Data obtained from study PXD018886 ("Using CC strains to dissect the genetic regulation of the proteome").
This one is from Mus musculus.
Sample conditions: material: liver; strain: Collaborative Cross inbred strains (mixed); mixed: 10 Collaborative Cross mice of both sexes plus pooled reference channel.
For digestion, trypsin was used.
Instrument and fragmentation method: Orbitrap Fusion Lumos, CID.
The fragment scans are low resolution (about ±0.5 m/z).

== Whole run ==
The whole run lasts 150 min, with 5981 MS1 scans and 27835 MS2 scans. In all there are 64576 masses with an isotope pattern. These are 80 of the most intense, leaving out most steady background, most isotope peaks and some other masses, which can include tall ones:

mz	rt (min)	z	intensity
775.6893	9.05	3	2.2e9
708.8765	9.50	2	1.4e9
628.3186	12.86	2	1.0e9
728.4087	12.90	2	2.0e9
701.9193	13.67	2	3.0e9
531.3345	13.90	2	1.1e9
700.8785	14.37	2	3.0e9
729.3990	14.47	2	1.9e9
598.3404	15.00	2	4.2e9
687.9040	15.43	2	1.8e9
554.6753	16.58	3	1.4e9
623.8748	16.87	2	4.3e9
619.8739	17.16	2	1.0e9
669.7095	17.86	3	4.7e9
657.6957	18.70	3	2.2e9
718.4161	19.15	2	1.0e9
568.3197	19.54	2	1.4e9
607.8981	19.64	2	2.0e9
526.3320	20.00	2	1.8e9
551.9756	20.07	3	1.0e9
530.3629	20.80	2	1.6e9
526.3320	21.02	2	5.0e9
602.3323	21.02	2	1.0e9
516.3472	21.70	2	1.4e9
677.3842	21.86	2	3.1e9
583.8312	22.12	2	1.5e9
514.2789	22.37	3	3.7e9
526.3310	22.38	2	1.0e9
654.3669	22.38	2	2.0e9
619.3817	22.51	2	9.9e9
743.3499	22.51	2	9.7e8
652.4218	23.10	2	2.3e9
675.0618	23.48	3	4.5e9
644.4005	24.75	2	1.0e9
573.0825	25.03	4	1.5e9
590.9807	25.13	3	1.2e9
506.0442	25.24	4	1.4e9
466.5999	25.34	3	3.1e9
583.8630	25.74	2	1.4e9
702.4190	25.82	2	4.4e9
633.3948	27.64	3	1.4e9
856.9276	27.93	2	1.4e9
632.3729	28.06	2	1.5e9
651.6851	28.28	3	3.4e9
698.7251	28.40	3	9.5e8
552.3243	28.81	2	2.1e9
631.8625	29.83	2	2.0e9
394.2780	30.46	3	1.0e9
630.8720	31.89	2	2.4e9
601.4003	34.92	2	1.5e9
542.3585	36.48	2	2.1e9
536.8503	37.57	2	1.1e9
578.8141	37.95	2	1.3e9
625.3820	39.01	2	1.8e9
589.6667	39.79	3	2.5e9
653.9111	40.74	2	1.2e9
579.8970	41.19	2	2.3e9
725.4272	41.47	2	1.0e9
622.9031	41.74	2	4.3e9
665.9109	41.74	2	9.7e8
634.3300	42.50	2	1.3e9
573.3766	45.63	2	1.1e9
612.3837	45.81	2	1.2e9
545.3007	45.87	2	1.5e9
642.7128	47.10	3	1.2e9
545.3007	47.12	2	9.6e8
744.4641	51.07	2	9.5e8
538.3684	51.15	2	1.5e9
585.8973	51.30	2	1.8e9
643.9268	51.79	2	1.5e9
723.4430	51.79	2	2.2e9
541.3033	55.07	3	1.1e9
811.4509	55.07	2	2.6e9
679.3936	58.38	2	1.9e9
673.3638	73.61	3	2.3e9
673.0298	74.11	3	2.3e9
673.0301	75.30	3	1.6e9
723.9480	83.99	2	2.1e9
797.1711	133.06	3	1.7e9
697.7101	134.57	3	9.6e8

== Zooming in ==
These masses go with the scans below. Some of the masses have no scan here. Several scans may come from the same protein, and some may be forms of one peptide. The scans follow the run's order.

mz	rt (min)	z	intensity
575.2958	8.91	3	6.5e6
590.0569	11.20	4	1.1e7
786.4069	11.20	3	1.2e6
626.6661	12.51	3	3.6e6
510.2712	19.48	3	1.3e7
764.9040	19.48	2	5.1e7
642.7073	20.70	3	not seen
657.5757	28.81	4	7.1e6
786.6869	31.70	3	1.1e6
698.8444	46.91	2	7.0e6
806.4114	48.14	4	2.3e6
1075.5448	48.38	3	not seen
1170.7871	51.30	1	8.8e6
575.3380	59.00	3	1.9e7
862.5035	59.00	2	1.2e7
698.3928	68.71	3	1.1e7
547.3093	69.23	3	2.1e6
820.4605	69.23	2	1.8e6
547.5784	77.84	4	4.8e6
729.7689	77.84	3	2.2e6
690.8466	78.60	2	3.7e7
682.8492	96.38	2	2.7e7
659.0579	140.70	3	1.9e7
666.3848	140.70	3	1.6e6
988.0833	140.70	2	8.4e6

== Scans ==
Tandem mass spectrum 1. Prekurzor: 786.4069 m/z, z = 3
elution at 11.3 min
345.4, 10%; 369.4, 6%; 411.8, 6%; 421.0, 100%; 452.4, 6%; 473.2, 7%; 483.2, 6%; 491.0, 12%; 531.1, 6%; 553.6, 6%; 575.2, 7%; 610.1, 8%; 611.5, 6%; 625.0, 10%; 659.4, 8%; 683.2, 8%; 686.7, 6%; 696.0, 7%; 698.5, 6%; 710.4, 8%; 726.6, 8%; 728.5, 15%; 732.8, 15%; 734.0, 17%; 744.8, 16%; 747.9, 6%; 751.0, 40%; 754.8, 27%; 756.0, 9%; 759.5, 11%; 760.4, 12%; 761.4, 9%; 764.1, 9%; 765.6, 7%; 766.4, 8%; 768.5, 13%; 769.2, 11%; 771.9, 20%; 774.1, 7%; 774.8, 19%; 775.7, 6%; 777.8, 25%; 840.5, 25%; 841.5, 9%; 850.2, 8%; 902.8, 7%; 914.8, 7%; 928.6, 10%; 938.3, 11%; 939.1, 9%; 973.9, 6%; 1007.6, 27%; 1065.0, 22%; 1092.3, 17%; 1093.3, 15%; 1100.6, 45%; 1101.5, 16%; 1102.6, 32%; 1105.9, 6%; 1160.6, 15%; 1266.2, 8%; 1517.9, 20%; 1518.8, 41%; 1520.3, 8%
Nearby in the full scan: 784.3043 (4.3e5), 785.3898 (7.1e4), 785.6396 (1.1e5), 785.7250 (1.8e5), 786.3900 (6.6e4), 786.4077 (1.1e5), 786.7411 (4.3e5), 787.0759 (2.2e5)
Leading candidate: (tmt)-DWQEGGYTVHDK(tmt)PNPR - confident
From: Long-chain-fatty-acid--CoA ligase 4 (Acsl4, Q9QUJ7)
Ions assigned: 421.0 y5^2, 840.5 y5, 1092.3 y7 or b15^2, 728.5 y10^2 or b15^3, 938.3 b12^2 or y6-NH3, 759.5 b11^2, 841.5 y5 iso1, 850.2 y13^2, 659.4 b3, 531.1 b2, 747.9 y11-H2O^2, 483.2 y4

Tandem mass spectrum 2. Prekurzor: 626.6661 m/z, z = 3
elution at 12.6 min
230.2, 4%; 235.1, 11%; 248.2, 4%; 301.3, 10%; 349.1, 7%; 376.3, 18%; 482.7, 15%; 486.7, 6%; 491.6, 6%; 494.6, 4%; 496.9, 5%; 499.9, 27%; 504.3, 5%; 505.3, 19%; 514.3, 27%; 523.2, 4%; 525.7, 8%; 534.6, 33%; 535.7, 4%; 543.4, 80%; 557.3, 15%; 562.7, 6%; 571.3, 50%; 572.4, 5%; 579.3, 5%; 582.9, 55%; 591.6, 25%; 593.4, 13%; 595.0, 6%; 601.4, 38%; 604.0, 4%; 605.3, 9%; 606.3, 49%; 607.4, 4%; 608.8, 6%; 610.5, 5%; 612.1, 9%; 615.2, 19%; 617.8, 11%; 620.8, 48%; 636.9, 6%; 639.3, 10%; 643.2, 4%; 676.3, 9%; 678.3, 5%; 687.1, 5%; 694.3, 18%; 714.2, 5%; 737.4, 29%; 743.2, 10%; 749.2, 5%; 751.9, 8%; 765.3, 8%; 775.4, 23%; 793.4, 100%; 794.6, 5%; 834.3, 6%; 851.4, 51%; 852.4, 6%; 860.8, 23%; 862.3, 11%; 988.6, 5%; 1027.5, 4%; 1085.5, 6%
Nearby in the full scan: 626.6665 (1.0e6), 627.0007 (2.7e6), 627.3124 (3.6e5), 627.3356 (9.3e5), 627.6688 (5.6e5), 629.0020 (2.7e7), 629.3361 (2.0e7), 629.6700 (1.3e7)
Leading candidate: (tmt)-YAETVPHNMTEK(tmt) - confident
From: General transcription factor IIH subunit 1 (Gtf2h1, Q9DBA9)
Ions assigned: 793.4 b5, 543.4 y7^2, 851.4 y5, 571.3 b8^2, 606.3 y3, 620.8 precursor-H2O^3, 737.4 y4, 514.3 b7^2, 775.4 b5-H2O, 505.3 y2, 376.3 y1, 694.3 b4, 676.3 b4-H2O, 751.9 b11^2, 636.9 b9^2, 1085.5 y7, 852.4 y5 iso1, 988.6 y6, 678.3 b10-H2O^2, 607.4 y3 iso1, 643.2 y9^2, 1027.5 b7

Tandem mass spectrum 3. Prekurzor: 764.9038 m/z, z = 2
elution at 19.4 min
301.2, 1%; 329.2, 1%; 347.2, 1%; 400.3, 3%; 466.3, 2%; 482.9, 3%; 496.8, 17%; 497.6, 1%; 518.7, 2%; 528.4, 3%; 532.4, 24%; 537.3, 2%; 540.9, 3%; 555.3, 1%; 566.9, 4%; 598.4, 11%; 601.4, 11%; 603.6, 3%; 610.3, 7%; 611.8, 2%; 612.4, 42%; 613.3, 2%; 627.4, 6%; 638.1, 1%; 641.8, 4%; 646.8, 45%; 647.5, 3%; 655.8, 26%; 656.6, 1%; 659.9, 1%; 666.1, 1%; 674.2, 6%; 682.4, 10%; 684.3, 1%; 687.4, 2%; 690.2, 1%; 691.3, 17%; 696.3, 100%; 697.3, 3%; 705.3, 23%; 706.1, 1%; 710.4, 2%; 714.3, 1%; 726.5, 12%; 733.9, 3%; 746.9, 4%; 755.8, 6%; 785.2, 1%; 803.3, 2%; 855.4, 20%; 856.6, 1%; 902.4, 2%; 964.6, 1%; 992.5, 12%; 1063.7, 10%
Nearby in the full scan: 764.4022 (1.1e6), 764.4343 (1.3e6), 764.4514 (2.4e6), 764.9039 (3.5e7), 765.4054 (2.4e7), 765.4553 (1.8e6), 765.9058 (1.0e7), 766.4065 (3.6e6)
Leading candidate: (tmt)-GLQVVEHAC(cam)SVT - confident
From: Methylmalonate-semialdehyde/malonate-semialdehyde dehydrogenase [acylating], mitochondrial (Aldh6a1, Q9EQ20)
Ions assigned: 696.3 b11-H2O^2, 646.8 b10-H2O^2, 612.4 b9^2, 655.8 b10^2, 532.4 b8^2, 705.3 b11^2, 855.4 b6, 496.8 b7^2, 726.5 b5, 992.5 b7, 1063.7 b8, 610.3 b4-NH3, 674.2 y6, 627.4 b4, 755.8 precursor-H2O^2, 400.3 b2, 528.4 b3, 803.3 y7, 537.3 y5

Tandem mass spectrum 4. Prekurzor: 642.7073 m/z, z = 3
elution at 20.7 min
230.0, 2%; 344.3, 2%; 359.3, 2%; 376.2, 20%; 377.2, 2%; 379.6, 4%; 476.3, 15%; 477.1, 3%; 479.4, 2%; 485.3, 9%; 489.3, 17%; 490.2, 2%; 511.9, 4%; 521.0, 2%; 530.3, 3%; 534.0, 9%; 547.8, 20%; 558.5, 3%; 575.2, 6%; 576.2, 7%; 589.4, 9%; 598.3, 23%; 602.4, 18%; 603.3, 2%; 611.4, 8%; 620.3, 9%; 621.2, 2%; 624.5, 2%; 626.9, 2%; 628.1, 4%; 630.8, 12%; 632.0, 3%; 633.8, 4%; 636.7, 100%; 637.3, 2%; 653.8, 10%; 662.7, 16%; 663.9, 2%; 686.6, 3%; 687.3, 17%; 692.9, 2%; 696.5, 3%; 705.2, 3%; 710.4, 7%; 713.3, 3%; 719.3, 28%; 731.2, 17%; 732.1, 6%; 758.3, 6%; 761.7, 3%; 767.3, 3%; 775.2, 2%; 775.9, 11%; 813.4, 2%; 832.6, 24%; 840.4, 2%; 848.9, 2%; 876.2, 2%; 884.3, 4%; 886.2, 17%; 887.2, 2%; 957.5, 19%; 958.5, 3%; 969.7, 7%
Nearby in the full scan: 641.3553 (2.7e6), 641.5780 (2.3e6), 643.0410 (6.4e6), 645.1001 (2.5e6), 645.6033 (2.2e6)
Leading candidate: (tmt)-AASVEAQAHTELLK(tmt) - confident
From: Golgb1 protein (Golgb1, B2RWW2)
Ions assigned: 636.7 precursor-H2O^3, 719.3 b12^2, 832.6 y5, 598.3 b10^2, 376.2 y1, 547.8 b9^2, 957.5 b8, 602.4 y3, 687.3 b5, 489.3 y2, 662.7 b11^2, 775.9 b13^2, 653.8 b11-H2O^2, 485.3 y6^2, 620.3 y9^2, 589.4 b10-H2O^2, 969.7 y6, 758.3 b6, 530.3 a4, 958.5 b8 iso1, 603.3 y3 iso1, 479.4 b8^2, 377.2 y1 iso1, 490.2 y2 iso1

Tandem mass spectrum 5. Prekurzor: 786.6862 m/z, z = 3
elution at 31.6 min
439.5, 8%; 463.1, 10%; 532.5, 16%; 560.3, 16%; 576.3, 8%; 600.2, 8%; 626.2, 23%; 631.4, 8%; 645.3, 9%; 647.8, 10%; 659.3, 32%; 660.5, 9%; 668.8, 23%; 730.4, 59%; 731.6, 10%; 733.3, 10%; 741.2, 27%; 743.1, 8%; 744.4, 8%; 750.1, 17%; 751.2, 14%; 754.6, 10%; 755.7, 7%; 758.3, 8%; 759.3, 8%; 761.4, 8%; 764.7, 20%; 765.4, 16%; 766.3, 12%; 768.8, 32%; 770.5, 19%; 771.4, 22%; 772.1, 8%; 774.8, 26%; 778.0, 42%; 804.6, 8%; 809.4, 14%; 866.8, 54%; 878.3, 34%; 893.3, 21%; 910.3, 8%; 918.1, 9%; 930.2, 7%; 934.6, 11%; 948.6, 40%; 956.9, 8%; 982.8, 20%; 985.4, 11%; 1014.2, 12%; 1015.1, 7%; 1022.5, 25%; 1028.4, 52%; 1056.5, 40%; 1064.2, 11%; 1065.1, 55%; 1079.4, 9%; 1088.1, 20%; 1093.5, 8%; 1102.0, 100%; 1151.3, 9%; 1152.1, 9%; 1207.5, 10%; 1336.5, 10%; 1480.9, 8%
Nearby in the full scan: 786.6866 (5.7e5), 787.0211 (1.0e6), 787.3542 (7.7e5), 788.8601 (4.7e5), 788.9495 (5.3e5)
Leading candidate: (tmt)-GSSVVAYEGQSWHDYC(cam)FH - confident
From: Four and a half LIM domains protein 1 (Fhl1, P97447)
Ions assigned: 1102.0 b17^2, 730.4 b6, 866.8 b14^2, 1028.4 b16^2, 948.6 b15^2, 878.3 y6, 659.3 b5, 741.2 y5, 1022.5 b8, 668.8 y10^2, 626.2 y4, 893.3 b7, 560.3 b4, 809.4 b13^2, 463.1 y3, 1207.5 b10, 647.8 b11^2, 1336.5 y10, 733.3 y11^2, 660.5 b5 iso1, 1079.4 b9, 1151.3 y8, 576.3 y8^2, 631.4 a5 or y9-H2O^2, 600.2 y14^3, 439.5 y6^2

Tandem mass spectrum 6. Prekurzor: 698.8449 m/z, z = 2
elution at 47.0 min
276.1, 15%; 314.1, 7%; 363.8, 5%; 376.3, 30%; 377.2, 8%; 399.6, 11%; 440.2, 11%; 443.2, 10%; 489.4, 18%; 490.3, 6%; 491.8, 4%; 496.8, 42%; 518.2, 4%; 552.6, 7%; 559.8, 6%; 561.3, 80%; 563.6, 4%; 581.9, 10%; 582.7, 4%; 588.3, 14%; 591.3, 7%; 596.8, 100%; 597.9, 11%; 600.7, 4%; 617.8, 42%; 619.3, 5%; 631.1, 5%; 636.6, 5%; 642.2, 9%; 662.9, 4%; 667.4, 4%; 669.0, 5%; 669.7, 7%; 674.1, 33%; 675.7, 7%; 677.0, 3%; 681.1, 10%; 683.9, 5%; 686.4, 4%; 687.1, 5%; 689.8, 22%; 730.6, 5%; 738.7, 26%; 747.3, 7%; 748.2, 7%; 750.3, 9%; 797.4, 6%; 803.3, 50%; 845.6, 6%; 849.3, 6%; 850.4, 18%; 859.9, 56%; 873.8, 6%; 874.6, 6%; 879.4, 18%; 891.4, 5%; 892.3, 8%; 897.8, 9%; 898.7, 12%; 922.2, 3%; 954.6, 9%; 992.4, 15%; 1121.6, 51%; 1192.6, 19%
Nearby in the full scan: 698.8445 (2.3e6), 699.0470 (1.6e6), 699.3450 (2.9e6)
Leading candidate: (tmt)-LM(ox)M(ox)NQLEAW - probable
From: Mitochondrial ornithine transporter 1 (Slc25a15, Q9WVD5)
Ions assigned: 1121.6 b7, 689.8 precursor-H2O^2, 1192.6 b8, 879.4 b5, 992.4 b6, 276.1 y2, 619.3 b3-H2O, 518.2 y4

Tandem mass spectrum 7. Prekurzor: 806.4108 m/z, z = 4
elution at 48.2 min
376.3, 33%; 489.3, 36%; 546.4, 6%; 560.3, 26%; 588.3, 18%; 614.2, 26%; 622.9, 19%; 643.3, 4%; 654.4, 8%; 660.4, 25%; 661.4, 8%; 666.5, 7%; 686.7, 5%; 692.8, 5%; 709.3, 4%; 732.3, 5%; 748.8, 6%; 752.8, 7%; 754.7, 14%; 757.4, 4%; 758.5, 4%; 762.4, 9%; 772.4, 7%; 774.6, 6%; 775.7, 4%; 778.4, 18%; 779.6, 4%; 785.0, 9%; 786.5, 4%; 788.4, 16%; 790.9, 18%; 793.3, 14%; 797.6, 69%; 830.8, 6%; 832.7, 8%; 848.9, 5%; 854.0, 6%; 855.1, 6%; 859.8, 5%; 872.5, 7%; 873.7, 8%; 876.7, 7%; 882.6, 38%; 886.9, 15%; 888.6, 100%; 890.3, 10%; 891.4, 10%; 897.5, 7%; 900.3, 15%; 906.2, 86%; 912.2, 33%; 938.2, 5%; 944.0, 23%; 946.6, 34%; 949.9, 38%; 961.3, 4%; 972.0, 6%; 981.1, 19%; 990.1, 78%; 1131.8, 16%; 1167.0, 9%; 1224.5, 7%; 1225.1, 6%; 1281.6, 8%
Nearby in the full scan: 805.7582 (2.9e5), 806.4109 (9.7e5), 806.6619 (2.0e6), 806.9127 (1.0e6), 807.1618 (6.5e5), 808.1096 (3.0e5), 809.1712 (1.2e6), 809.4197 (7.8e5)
Leading candidate: (tmt)-K(tmt)LEENDDDSC(cam)LNSPWADNTALK(tmt) - confident
From: Cilia- and flagella-associated protein 298 (Cfap298, Q8BL95)
Ions assigned: 990.1 b13^2, 489.3 y2, 946.6 b12^2, 376.3 y1, 560.3 y3, 622.9 y9^2, 981.1 b13-H2O^2, 1131.8 b15^2, 890.3 y6, 1167.0 b16^2, 1281.6 b18^2, 666.5 y10^2, 872.5 y6-H2O, 757.4 y5-H2O

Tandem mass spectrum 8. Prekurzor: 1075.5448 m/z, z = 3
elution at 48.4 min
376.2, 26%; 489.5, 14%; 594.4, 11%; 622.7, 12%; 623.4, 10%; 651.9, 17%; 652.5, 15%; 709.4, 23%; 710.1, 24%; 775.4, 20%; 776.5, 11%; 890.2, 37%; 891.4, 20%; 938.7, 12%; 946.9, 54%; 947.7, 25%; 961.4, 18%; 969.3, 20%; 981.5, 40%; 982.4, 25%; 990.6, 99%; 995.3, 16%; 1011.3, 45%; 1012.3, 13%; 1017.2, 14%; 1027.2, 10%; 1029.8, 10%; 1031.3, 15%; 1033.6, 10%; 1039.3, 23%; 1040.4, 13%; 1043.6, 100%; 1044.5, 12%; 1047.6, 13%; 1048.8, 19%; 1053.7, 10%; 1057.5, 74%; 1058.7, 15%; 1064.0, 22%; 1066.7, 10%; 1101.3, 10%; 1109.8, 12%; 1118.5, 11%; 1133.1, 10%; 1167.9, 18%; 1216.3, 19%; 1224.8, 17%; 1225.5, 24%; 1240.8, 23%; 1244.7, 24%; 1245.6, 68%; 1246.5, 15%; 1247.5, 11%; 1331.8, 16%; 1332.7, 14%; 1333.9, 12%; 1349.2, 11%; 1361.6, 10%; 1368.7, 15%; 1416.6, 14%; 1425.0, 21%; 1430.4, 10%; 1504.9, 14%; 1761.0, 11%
Leading candidate: (tmt)-K(tmt)LEENDDDSC(cam)LN(deam)SPWADNTALK(tmt) as its M+1 isotope - probable
From: Cilia- and flagella-associated protein 298 (Cfap298, Q8BL95)
Ions assigned: 990.6 b13^2, 946.9 b12^2, 981.5 b13-H2O^2, 890.2 y6, 376.2 y1, 1244.7 y9, 1225.5 b17^2, 709.4 b8^2, 1039.3 b14^2, 1425.0 b21^2, 775.4 y5, 891.4 y6 iso1, 961.4 y7 or y15^2, 1167.9 b16^2, 651.9 b7^2, 1331.8 y10, 776.5 y5 iso1, 594.4 b6^2

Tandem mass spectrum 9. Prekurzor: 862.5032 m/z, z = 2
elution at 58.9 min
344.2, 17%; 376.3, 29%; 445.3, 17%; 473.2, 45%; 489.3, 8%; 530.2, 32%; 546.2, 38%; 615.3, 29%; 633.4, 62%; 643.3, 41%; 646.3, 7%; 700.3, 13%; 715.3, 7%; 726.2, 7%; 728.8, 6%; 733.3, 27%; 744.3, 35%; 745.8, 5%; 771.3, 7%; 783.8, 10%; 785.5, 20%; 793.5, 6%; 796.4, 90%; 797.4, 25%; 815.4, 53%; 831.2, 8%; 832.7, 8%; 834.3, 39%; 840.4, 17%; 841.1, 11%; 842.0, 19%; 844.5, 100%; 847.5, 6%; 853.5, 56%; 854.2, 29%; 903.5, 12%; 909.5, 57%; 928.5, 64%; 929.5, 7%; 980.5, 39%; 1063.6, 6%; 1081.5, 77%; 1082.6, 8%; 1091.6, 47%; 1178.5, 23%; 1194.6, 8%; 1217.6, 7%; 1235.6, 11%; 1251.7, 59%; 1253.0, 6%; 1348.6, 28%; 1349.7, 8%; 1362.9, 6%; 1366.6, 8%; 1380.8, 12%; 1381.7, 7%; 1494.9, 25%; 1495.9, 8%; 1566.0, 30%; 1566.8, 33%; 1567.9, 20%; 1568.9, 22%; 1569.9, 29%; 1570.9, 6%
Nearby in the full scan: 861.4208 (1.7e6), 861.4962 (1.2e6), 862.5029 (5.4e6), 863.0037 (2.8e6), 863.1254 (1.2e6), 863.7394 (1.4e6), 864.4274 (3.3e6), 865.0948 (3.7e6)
Leading candidate: (tmt)-NEGITALYSGLK(tmt) - confident
From: Mitochondrial ornithine transporter 1 (Slc25a15, Q9WVD5)
Ions assigned: 796.4 y5, 1081.5 y8, 928.5 b7, 633.4 y4, 1251.7 y10, 909.5 y6, 853.5 precursor-H2O^2, 815.4 b6, 1091.6 b8, 473.2 b2, 643.3 b4, 980.5 y7, 546.2 y3, 744.3 b5, 530.2 b3, 615.3 a4, 376.3 y1, 1348.6 b11, 1178.5 b9, 445.3 a2, 344.2 b1, 1380.8 y11, 1235.6 b10, 1349.7 b11 iso1, 489.3 y2, 1194.6 y9, 1082.6 y8 iso1, 726.2 b5-H2O, 929.5 b7 iso1, 1217.6 b10-H2O, 1381.7 y11 iso1, 1362.9 y11-H2O

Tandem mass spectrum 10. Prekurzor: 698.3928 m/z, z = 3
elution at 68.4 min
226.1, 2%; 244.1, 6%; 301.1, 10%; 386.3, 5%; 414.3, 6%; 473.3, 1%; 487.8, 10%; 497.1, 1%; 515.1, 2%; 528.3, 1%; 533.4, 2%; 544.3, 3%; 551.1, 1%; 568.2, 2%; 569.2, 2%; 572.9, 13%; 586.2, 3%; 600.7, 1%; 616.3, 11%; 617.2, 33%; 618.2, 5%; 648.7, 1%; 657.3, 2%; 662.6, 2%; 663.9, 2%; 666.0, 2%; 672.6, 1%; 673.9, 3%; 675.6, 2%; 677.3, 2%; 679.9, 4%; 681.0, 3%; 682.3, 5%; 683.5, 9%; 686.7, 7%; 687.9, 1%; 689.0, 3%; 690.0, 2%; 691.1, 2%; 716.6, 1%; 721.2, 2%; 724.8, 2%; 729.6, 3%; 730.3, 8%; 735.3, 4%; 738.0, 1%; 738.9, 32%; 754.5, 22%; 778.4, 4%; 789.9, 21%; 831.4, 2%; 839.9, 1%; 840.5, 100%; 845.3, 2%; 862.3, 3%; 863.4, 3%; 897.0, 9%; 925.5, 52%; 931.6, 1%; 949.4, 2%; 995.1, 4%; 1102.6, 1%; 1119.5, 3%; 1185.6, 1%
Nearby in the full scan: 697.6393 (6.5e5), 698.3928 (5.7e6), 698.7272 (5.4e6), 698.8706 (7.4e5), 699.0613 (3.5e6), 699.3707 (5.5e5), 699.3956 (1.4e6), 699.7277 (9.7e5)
Leading candidate: NEGITALYSGLK(tmt)PTMIR - confident
From: Mitochondrial ornithine transporter 1 (Slc25a15, Q9WVD5)
Ions assigned: 840.5 y13^2, 925.5 y15^2, 617.2 y5, 738.9 b12^2, 754.5 y11^2, 789.9 y12^2, 572.9 y8^2, 616.3 y9^2, 487.8 y6^2, 301.1 b3, 897.0 y14^2, 730.3 b12-H2O^2 or b12-NH3^2, 414.3 b4, 244.1 b2, 682.3 b7-NH3, 618.2 y5 iso1, 1119.5 b11, 544.3 y7^2, 689.0 y10-H2O^2, 586.2 b6, 862.3 b8, 949.4 b9, 831.4 y13-H2O^2

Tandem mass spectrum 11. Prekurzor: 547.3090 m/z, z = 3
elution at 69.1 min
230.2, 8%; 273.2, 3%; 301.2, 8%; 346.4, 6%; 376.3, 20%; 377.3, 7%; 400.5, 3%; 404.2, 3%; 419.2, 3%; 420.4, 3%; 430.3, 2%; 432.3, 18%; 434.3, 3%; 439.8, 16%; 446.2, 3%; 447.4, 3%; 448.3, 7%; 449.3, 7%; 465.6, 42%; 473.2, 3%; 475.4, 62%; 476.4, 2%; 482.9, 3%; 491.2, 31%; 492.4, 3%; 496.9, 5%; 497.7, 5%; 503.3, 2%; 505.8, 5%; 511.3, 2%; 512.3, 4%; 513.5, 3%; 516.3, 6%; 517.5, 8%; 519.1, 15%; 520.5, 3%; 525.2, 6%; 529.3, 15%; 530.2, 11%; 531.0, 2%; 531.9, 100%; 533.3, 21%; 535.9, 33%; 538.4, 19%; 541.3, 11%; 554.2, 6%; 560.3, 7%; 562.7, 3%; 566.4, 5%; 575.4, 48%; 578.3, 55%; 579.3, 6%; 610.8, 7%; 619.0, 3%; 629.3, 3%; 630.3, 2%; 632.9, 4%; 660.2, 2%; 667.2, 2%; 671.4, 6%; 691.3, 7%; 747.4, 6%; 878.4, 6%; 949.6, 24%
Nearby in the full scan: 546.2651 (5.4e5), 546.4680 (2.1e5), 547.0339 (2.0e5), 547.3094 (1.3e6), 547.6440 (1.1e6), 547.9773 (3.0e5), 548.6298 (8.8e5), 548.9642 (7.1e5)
Leading candidate: (tmt)-EQFLMAISDK(tmt) - confident
From: Golgb1 protein (Golgb1, B2RWW2)
Ions assigned: 531.9 b7^2, 475.4 b6^2, 578.3 y3, 575.4 b8^2, 491.2 y2, 949.6 b6, 376.3 y1, 439.8 b5^2, 541.3 precursor-H2O^3, 377.3 y1 iso1, 560.3 y3-H2O, 579.3 y3 iso1, 878.4 b5, 747.4 b4, 473.2 y2-H2O, 492.4 y2 iso1

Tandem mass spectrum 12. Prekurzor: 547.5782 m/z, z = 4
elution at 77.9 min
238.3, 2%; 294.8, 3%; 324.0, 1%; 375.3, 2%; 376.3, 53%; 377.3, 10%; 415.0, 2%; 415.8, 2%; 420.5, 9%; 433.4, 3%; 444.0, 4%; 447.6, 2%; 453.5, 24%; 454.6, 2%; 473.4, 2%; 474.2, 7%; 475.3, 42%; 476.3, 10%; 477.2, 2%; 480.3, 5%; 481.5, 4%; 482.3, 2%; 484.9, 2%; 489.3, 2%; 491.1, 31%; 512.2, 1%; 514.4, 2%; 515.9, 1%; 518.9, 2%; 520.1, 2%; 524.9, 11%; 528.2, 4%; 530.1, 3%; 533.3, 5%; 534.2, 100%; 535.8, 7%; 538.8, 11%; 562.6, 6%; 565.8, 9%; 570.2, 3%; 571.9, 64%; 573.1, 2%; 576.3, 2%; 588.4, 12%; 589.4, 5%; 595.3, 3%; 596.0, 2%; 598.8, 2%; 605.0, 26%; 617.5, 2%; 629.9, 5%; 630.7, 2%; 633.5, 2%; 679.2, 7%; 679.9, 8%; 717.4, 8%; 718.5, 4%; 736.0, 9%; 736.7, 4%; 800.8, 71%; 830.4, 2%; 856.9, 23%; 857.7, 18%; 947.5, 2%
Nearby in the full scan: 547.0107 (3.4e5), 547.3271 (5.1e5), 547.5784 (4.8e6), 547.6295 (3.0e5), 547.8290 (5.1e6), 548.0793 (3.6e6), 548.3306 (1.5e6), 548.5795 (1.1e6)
Leading candidate: (tmt)-IHPSQTVHEVLELVK(tmt) - confident
From: N-fatty-acyl-amino acid synthase/hydrolase PM20D1 (Pm20d1, Q8C165)
Ions assigned: 534.2 b12^3, 800.8 b12^2, 571.9 b13^3, 376.3 y1, 475.3 y2, 491.1 b11^3, 605.0 b14^3, 453.5 b10^3, 856.9 b13^2, 588.4 y3, 377.3 y1 iso1, 476.3 y2 iso1, 736.0 b11^2, 420.5 b9^3, 717.4 y4, 480.3 b2, 589.4 y3 iso1, 629.9 b9^2, 718.5 y4 iso1, 294.8 y3^2, 415.8 y5^2

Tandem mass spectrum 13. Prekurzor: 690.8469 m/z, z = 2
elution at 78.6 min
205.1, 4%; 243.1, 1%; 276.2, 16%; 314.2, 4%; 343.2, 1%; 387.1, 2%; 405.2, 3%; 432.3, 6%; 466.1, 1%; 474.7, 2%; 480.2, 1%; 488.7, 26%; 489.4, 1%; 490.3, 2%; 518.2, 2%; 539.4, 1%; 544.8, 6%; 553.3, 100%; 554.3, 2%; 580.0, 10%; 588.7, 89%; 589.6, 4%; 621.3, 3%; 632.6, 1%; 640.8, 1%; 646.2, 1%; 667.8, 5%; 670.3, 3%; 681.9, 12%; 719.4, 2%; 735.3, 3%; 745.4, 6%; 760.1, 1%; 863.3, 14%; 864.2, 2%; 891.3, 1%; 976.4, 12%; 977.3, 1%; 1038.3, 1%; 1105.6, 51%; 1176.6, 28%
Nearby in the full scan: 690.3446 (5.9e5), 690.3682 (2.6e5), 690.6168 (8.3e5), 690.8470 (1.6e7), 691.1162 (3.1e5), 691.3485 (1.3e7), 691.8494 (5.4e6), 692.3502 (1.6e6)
Compared with scan 6, this peptide measures about 16.00 Da lighter. Recurring here: scan 6's y2. Shifted by that mass: scan 6's b5 to 863.3, b6 to 976.4, b7 to 1105.6, b8 to 1176.6.
Leading candidate: (tmt)-LM(ox)MNQLEAW - probable or (tmt)-LMM(ox)NQLEAW - unlikely
Too few site-determining ions to place the modification firmly.
From: Mitochondrial ornithine transporter 1 (Slc25a15, Q9WVD5)
Ions assigned, taking the likeliest candidate: 1105.6 b7, 1176.6 b8, 276.2 y2, 863.3 b5, 976.4 b6, 681.9 precursor-H2O^2, 205.1 y1, 405.2 y3, 735.3 b4, 621.3 b3, 864.2 b5 iso1, 490.3 b2, 977.3 b6 iso1

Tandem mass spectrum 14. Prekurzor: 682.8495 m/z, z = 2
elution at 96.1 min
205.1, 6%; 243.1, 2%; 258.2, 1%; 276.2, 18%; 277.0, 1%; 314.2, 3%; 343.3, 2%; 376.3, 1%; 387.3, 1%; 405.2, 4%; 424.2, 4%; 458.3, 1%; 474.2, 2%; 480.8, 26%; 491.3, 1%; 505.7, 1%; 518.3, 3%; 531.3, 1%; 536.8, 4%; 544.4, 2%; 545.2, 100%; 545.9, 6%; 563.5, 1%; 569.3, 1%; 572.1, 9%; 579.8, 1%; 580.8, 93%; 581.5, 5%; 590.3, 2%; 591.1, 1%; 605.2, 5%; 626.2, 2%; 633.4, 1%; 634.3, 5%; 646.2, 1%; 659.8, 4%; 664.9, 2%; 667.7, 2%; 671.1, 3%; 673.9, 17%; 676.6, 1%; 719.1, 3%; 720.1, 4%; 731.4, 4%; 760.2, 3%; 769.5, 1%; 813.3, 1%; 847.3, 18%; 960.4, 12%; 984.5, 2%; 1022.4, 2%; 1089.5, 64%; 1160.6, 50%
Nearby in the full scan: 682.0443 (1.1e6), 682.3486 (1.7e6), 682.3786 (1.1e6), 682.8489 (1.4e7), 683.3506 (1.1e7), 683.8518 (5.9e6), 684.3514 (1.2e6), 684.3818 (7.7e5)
Relative to scan 13, the neutral mass is about 15.99 Da lighter. Shared peaks include scan 13's y1, y2 and y3. Shifted by that mass: that scan's b2 to 474.2, b3 to 605.2, b5 to 847.3, b6 to 960.4, b7 to 1089.5.
Leading candidate: (tmt)-LMMNQLEAW - confident
From: Mitochondrial ornithine transporter 1 (Slc25a15, Q9WVD5)
Ions assigned: 1089.5 b7, 1160.6 b8, 847.3 b5, 276.2 y2, 673.9 precursor-H2O^2, 960.4 b6, 205.1 y1, 605.2 b3, 405.2 y3, 518.3 y4, 760.2 y6, 474.2 b2, 1022.4 y8

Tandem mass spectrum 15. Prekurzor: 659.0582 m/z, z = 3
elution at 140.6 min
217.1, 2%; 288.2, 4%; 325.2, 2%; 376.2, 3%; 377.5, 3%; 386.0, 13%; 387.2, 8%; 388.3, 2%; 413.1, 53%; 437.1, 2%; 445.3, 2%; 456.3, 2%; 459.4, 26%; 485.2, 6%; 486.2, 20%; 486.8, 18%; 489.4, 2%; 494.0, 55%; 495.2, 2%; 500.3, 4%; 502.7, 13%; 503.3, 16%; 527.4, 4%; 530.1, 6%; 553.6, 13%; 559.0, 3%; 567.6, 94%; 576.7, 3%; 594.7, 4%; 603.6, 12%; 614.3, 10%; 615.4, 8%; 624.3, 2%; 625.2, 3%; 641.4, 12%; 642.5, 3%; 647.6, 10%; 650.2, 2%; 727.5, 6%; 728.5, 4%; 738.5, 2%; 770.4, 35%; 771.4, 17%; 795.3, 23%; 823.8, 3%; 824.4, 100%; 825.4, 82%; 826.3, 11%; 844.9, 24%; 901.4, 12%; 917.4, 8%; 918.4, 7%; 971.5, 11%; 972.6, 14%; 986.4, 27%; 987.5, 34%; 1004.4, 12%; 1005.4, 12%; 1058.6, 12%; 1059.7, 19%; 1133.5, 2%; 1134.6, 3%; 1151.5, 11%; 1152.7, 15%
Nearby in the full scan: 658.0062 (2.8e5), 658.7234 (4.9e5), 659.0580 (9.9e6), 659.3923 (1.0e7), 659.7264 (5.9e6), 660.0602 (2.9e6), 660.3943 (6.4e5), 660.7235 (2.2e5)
Leading candidate: (tmt)-LLANEFSFPINIVLR - confident
From: N-fatty-acyl-amino acid synthase/hydrolase PM20D1 (Pm20d1, Q8C165)
Ions assigned: 824.4 y7, 567.6 b8-H2O^2, 494.0 b7-H2O^2, 413.1 y7^2, 770.4 b5, 986.4 b7-H2O, 459.4 b6^2, 844.9 b13^2, 795.3 b12^2, 486.2 y8^2, 771.4 b5 iso1, 502.7 b7^2, 1004.4 b7, 901.4 b14^2, 603.6 y10^2, 1058.6 y9, 641.4 b4, 1151.5 b8, 971.5 y8, 614.3 y5, 387.2 y3, 917.4 b6, 727.5 y6, 527.4 b3, 288.2 y2, 500.3 y4, 642.5 b4 iso1, 1134.6 b8-NH3, 388.3 y3 iso1, 456.3 b2, 624.3 b4-NH3, 1133.5 b8-H2O

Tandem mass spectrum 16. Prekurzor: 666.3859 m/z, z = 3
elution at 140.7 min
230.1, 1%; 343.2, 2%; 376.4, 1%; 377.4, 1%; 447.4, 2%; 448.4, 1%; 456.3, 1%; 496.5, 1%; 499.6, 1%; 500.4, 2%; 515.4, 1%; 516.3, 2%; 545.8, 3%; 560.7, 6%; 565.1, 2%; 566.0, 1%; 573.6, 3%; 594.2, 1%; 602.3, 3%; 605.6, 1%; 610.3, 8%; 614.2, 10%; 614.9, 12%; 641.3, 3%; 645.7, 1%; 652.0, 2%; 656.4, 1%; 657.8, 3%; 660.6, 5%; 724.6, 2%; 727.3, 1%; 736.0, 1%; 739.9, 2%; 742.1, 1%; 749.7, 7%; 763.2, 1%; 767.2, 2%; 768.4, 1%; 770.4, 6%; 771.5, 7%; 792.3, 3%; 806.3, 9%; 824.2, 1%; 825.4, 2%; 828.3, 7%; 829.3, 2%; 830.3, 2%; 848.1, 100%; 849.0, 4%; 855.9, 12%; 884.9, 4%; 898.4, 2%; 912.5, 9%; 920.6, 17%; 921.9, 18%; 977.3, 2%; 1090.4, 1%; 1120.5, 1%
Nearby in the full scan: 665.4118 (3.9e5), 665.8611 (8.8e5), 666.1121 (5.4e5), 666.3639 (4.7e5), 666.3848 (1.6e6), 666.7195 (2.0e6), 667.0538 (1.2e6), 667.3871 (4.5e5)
Compared with scan 15, the neutral mass is about 21.98 Da heavier. Shared peaks include that scan's b4 and y5. Moved by the same mass, divided by the ion's charge: scan 15's b5 to 792.3, b12^2 to 806.3, b13^2 to 855.9.
Leading candidate: (tmt)-LLANEFSFPINIVLR and a sodium ion in place of a proton (+21.982 Da), position not fixed by the fragments - probable
From: N-fatty-acyl-amino acid synthase/hydrolase PM20D1 (Pm20d1, Q8C165)
Ions assigned: 855.9 b13^2, 614.2 y5, 806.3 b12^2, 828.3 y14^2, 771.5 y13^2, 792.3 b5, 641.3 b4

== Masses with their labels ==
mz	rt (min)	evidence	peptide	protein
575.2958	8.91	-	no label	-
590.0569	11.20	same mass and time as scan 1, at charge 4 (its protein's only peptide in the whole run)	(tmt)-DWQEGGYTVHDK(tmt)PNPR	Acsl4 (rests on one peptide)
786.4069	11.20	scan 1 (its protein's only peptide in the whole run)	(tmt)-DWQEGGYTVHDK(tmt)PNPR	Acsl4 (rests on one peptide)
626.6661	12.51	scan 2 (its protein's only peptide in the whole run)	(tmt)-YAETVPHNMTEK(tmt)	Gtf2h1 (rests on one peptide)
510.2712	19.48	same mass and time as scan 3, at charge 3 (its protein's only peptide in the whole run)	(tmt)-GLQVVEHAC(cam)SVT	Aldh6a1 (rests on one peptide)
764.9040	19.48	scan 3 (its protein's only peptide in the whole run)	(tmt)-GLQVVEHAC(cam)SVT	Aldh6a1 (rests on one peptide)
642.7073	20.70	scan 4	(tmt)-AASVEAQAHTELLK(tmt)	Golgb1
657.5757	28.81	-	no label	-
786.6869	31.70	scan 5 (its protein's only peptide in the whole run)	(tmt)-GSSVVAYEGQSWHDYC(cam)FH	Fhl1 (rests on one peptide)
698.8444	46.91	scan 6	(tmt)-LM(ox)M(ox)NQLEAW	Slc25a15
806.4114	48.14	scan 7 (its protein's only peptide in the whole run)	(tmt)-K(tmt)LEENDDDSC(cam)LNSPWADNTALK(tmt)	Cfap298 (rests on one peptide)
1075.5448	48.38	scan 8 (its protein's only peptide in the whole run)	(tmt)-K(tmt)LEENDDDSC(cam)LN(deam)SPWADNTALK(tmt) as its M+1 isotope	Cfap298 (rests on one peptide)
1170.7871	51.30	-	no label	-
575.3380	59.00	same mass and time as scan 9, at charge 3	(tmt)-NEGITALYSGLK(tmt)	Slc25a15
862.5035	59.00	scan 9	(tmt)-NEGITALYSGLK(tmt)	Slc25a15
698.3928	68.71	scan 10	NEGITALYSGLK(tmt)PTMIR	Slc25a15
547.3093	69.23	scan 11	(tmt)-EQFLMAISDK(tmt)	Golgb1
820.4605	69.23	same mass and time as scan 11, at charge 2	(tmt)-EQFLMAISDK(tmt)	Golgb1
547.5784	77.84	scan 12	(tmt)-IHPSQTVHEVLELVK(tmt)	Pm20d1
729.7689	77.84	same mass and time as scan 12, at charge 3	(tmt)-IHPSQTVHEVLELVK(tmt)	Pm20d1
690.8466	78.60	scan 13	(tmt)-LM(ox)MNQLEAW (site uncertain)	Slc25a15
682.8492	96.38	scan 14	(tmt)-LMMNQLEAW	Slc25a15
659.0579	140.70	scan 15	(tmt)-LLANEFSFPINIVLR	Pm20d1
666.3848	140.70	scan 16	(tmt)-LLANEFSFPINIVLR, carrying a sodium ion in place of a proton (+21.982 Da) at an undetermined site	Pm20d1
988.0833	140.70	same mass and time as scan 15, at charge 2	(tmt)-LLANEFSFPINIVLR	Pm20d1

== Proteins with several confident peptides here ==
- Scans 4 and 11: 2 peptides of Golgb1 protein (Golgb1, B2RWW2). These scans cover residues 1347-1360 and 2948-2957 of its 3238 residues.
- Scans 6, 9, 10, 13 and 14: 3 peptides of Mitochondrial ornithine transporter 1 (Slc25a15, Q9WVD5). These scans cover residues 259-275 and 293-301 of its 301 residues.
- Scans 12, 15 and 16: 2 peptides of N-fatty-acyl-amino acid synthase/hydrolase PM20D1 (Pm20d1, Q8C165). These scans cover residues 298-312 and 365-379 of its 503 residues.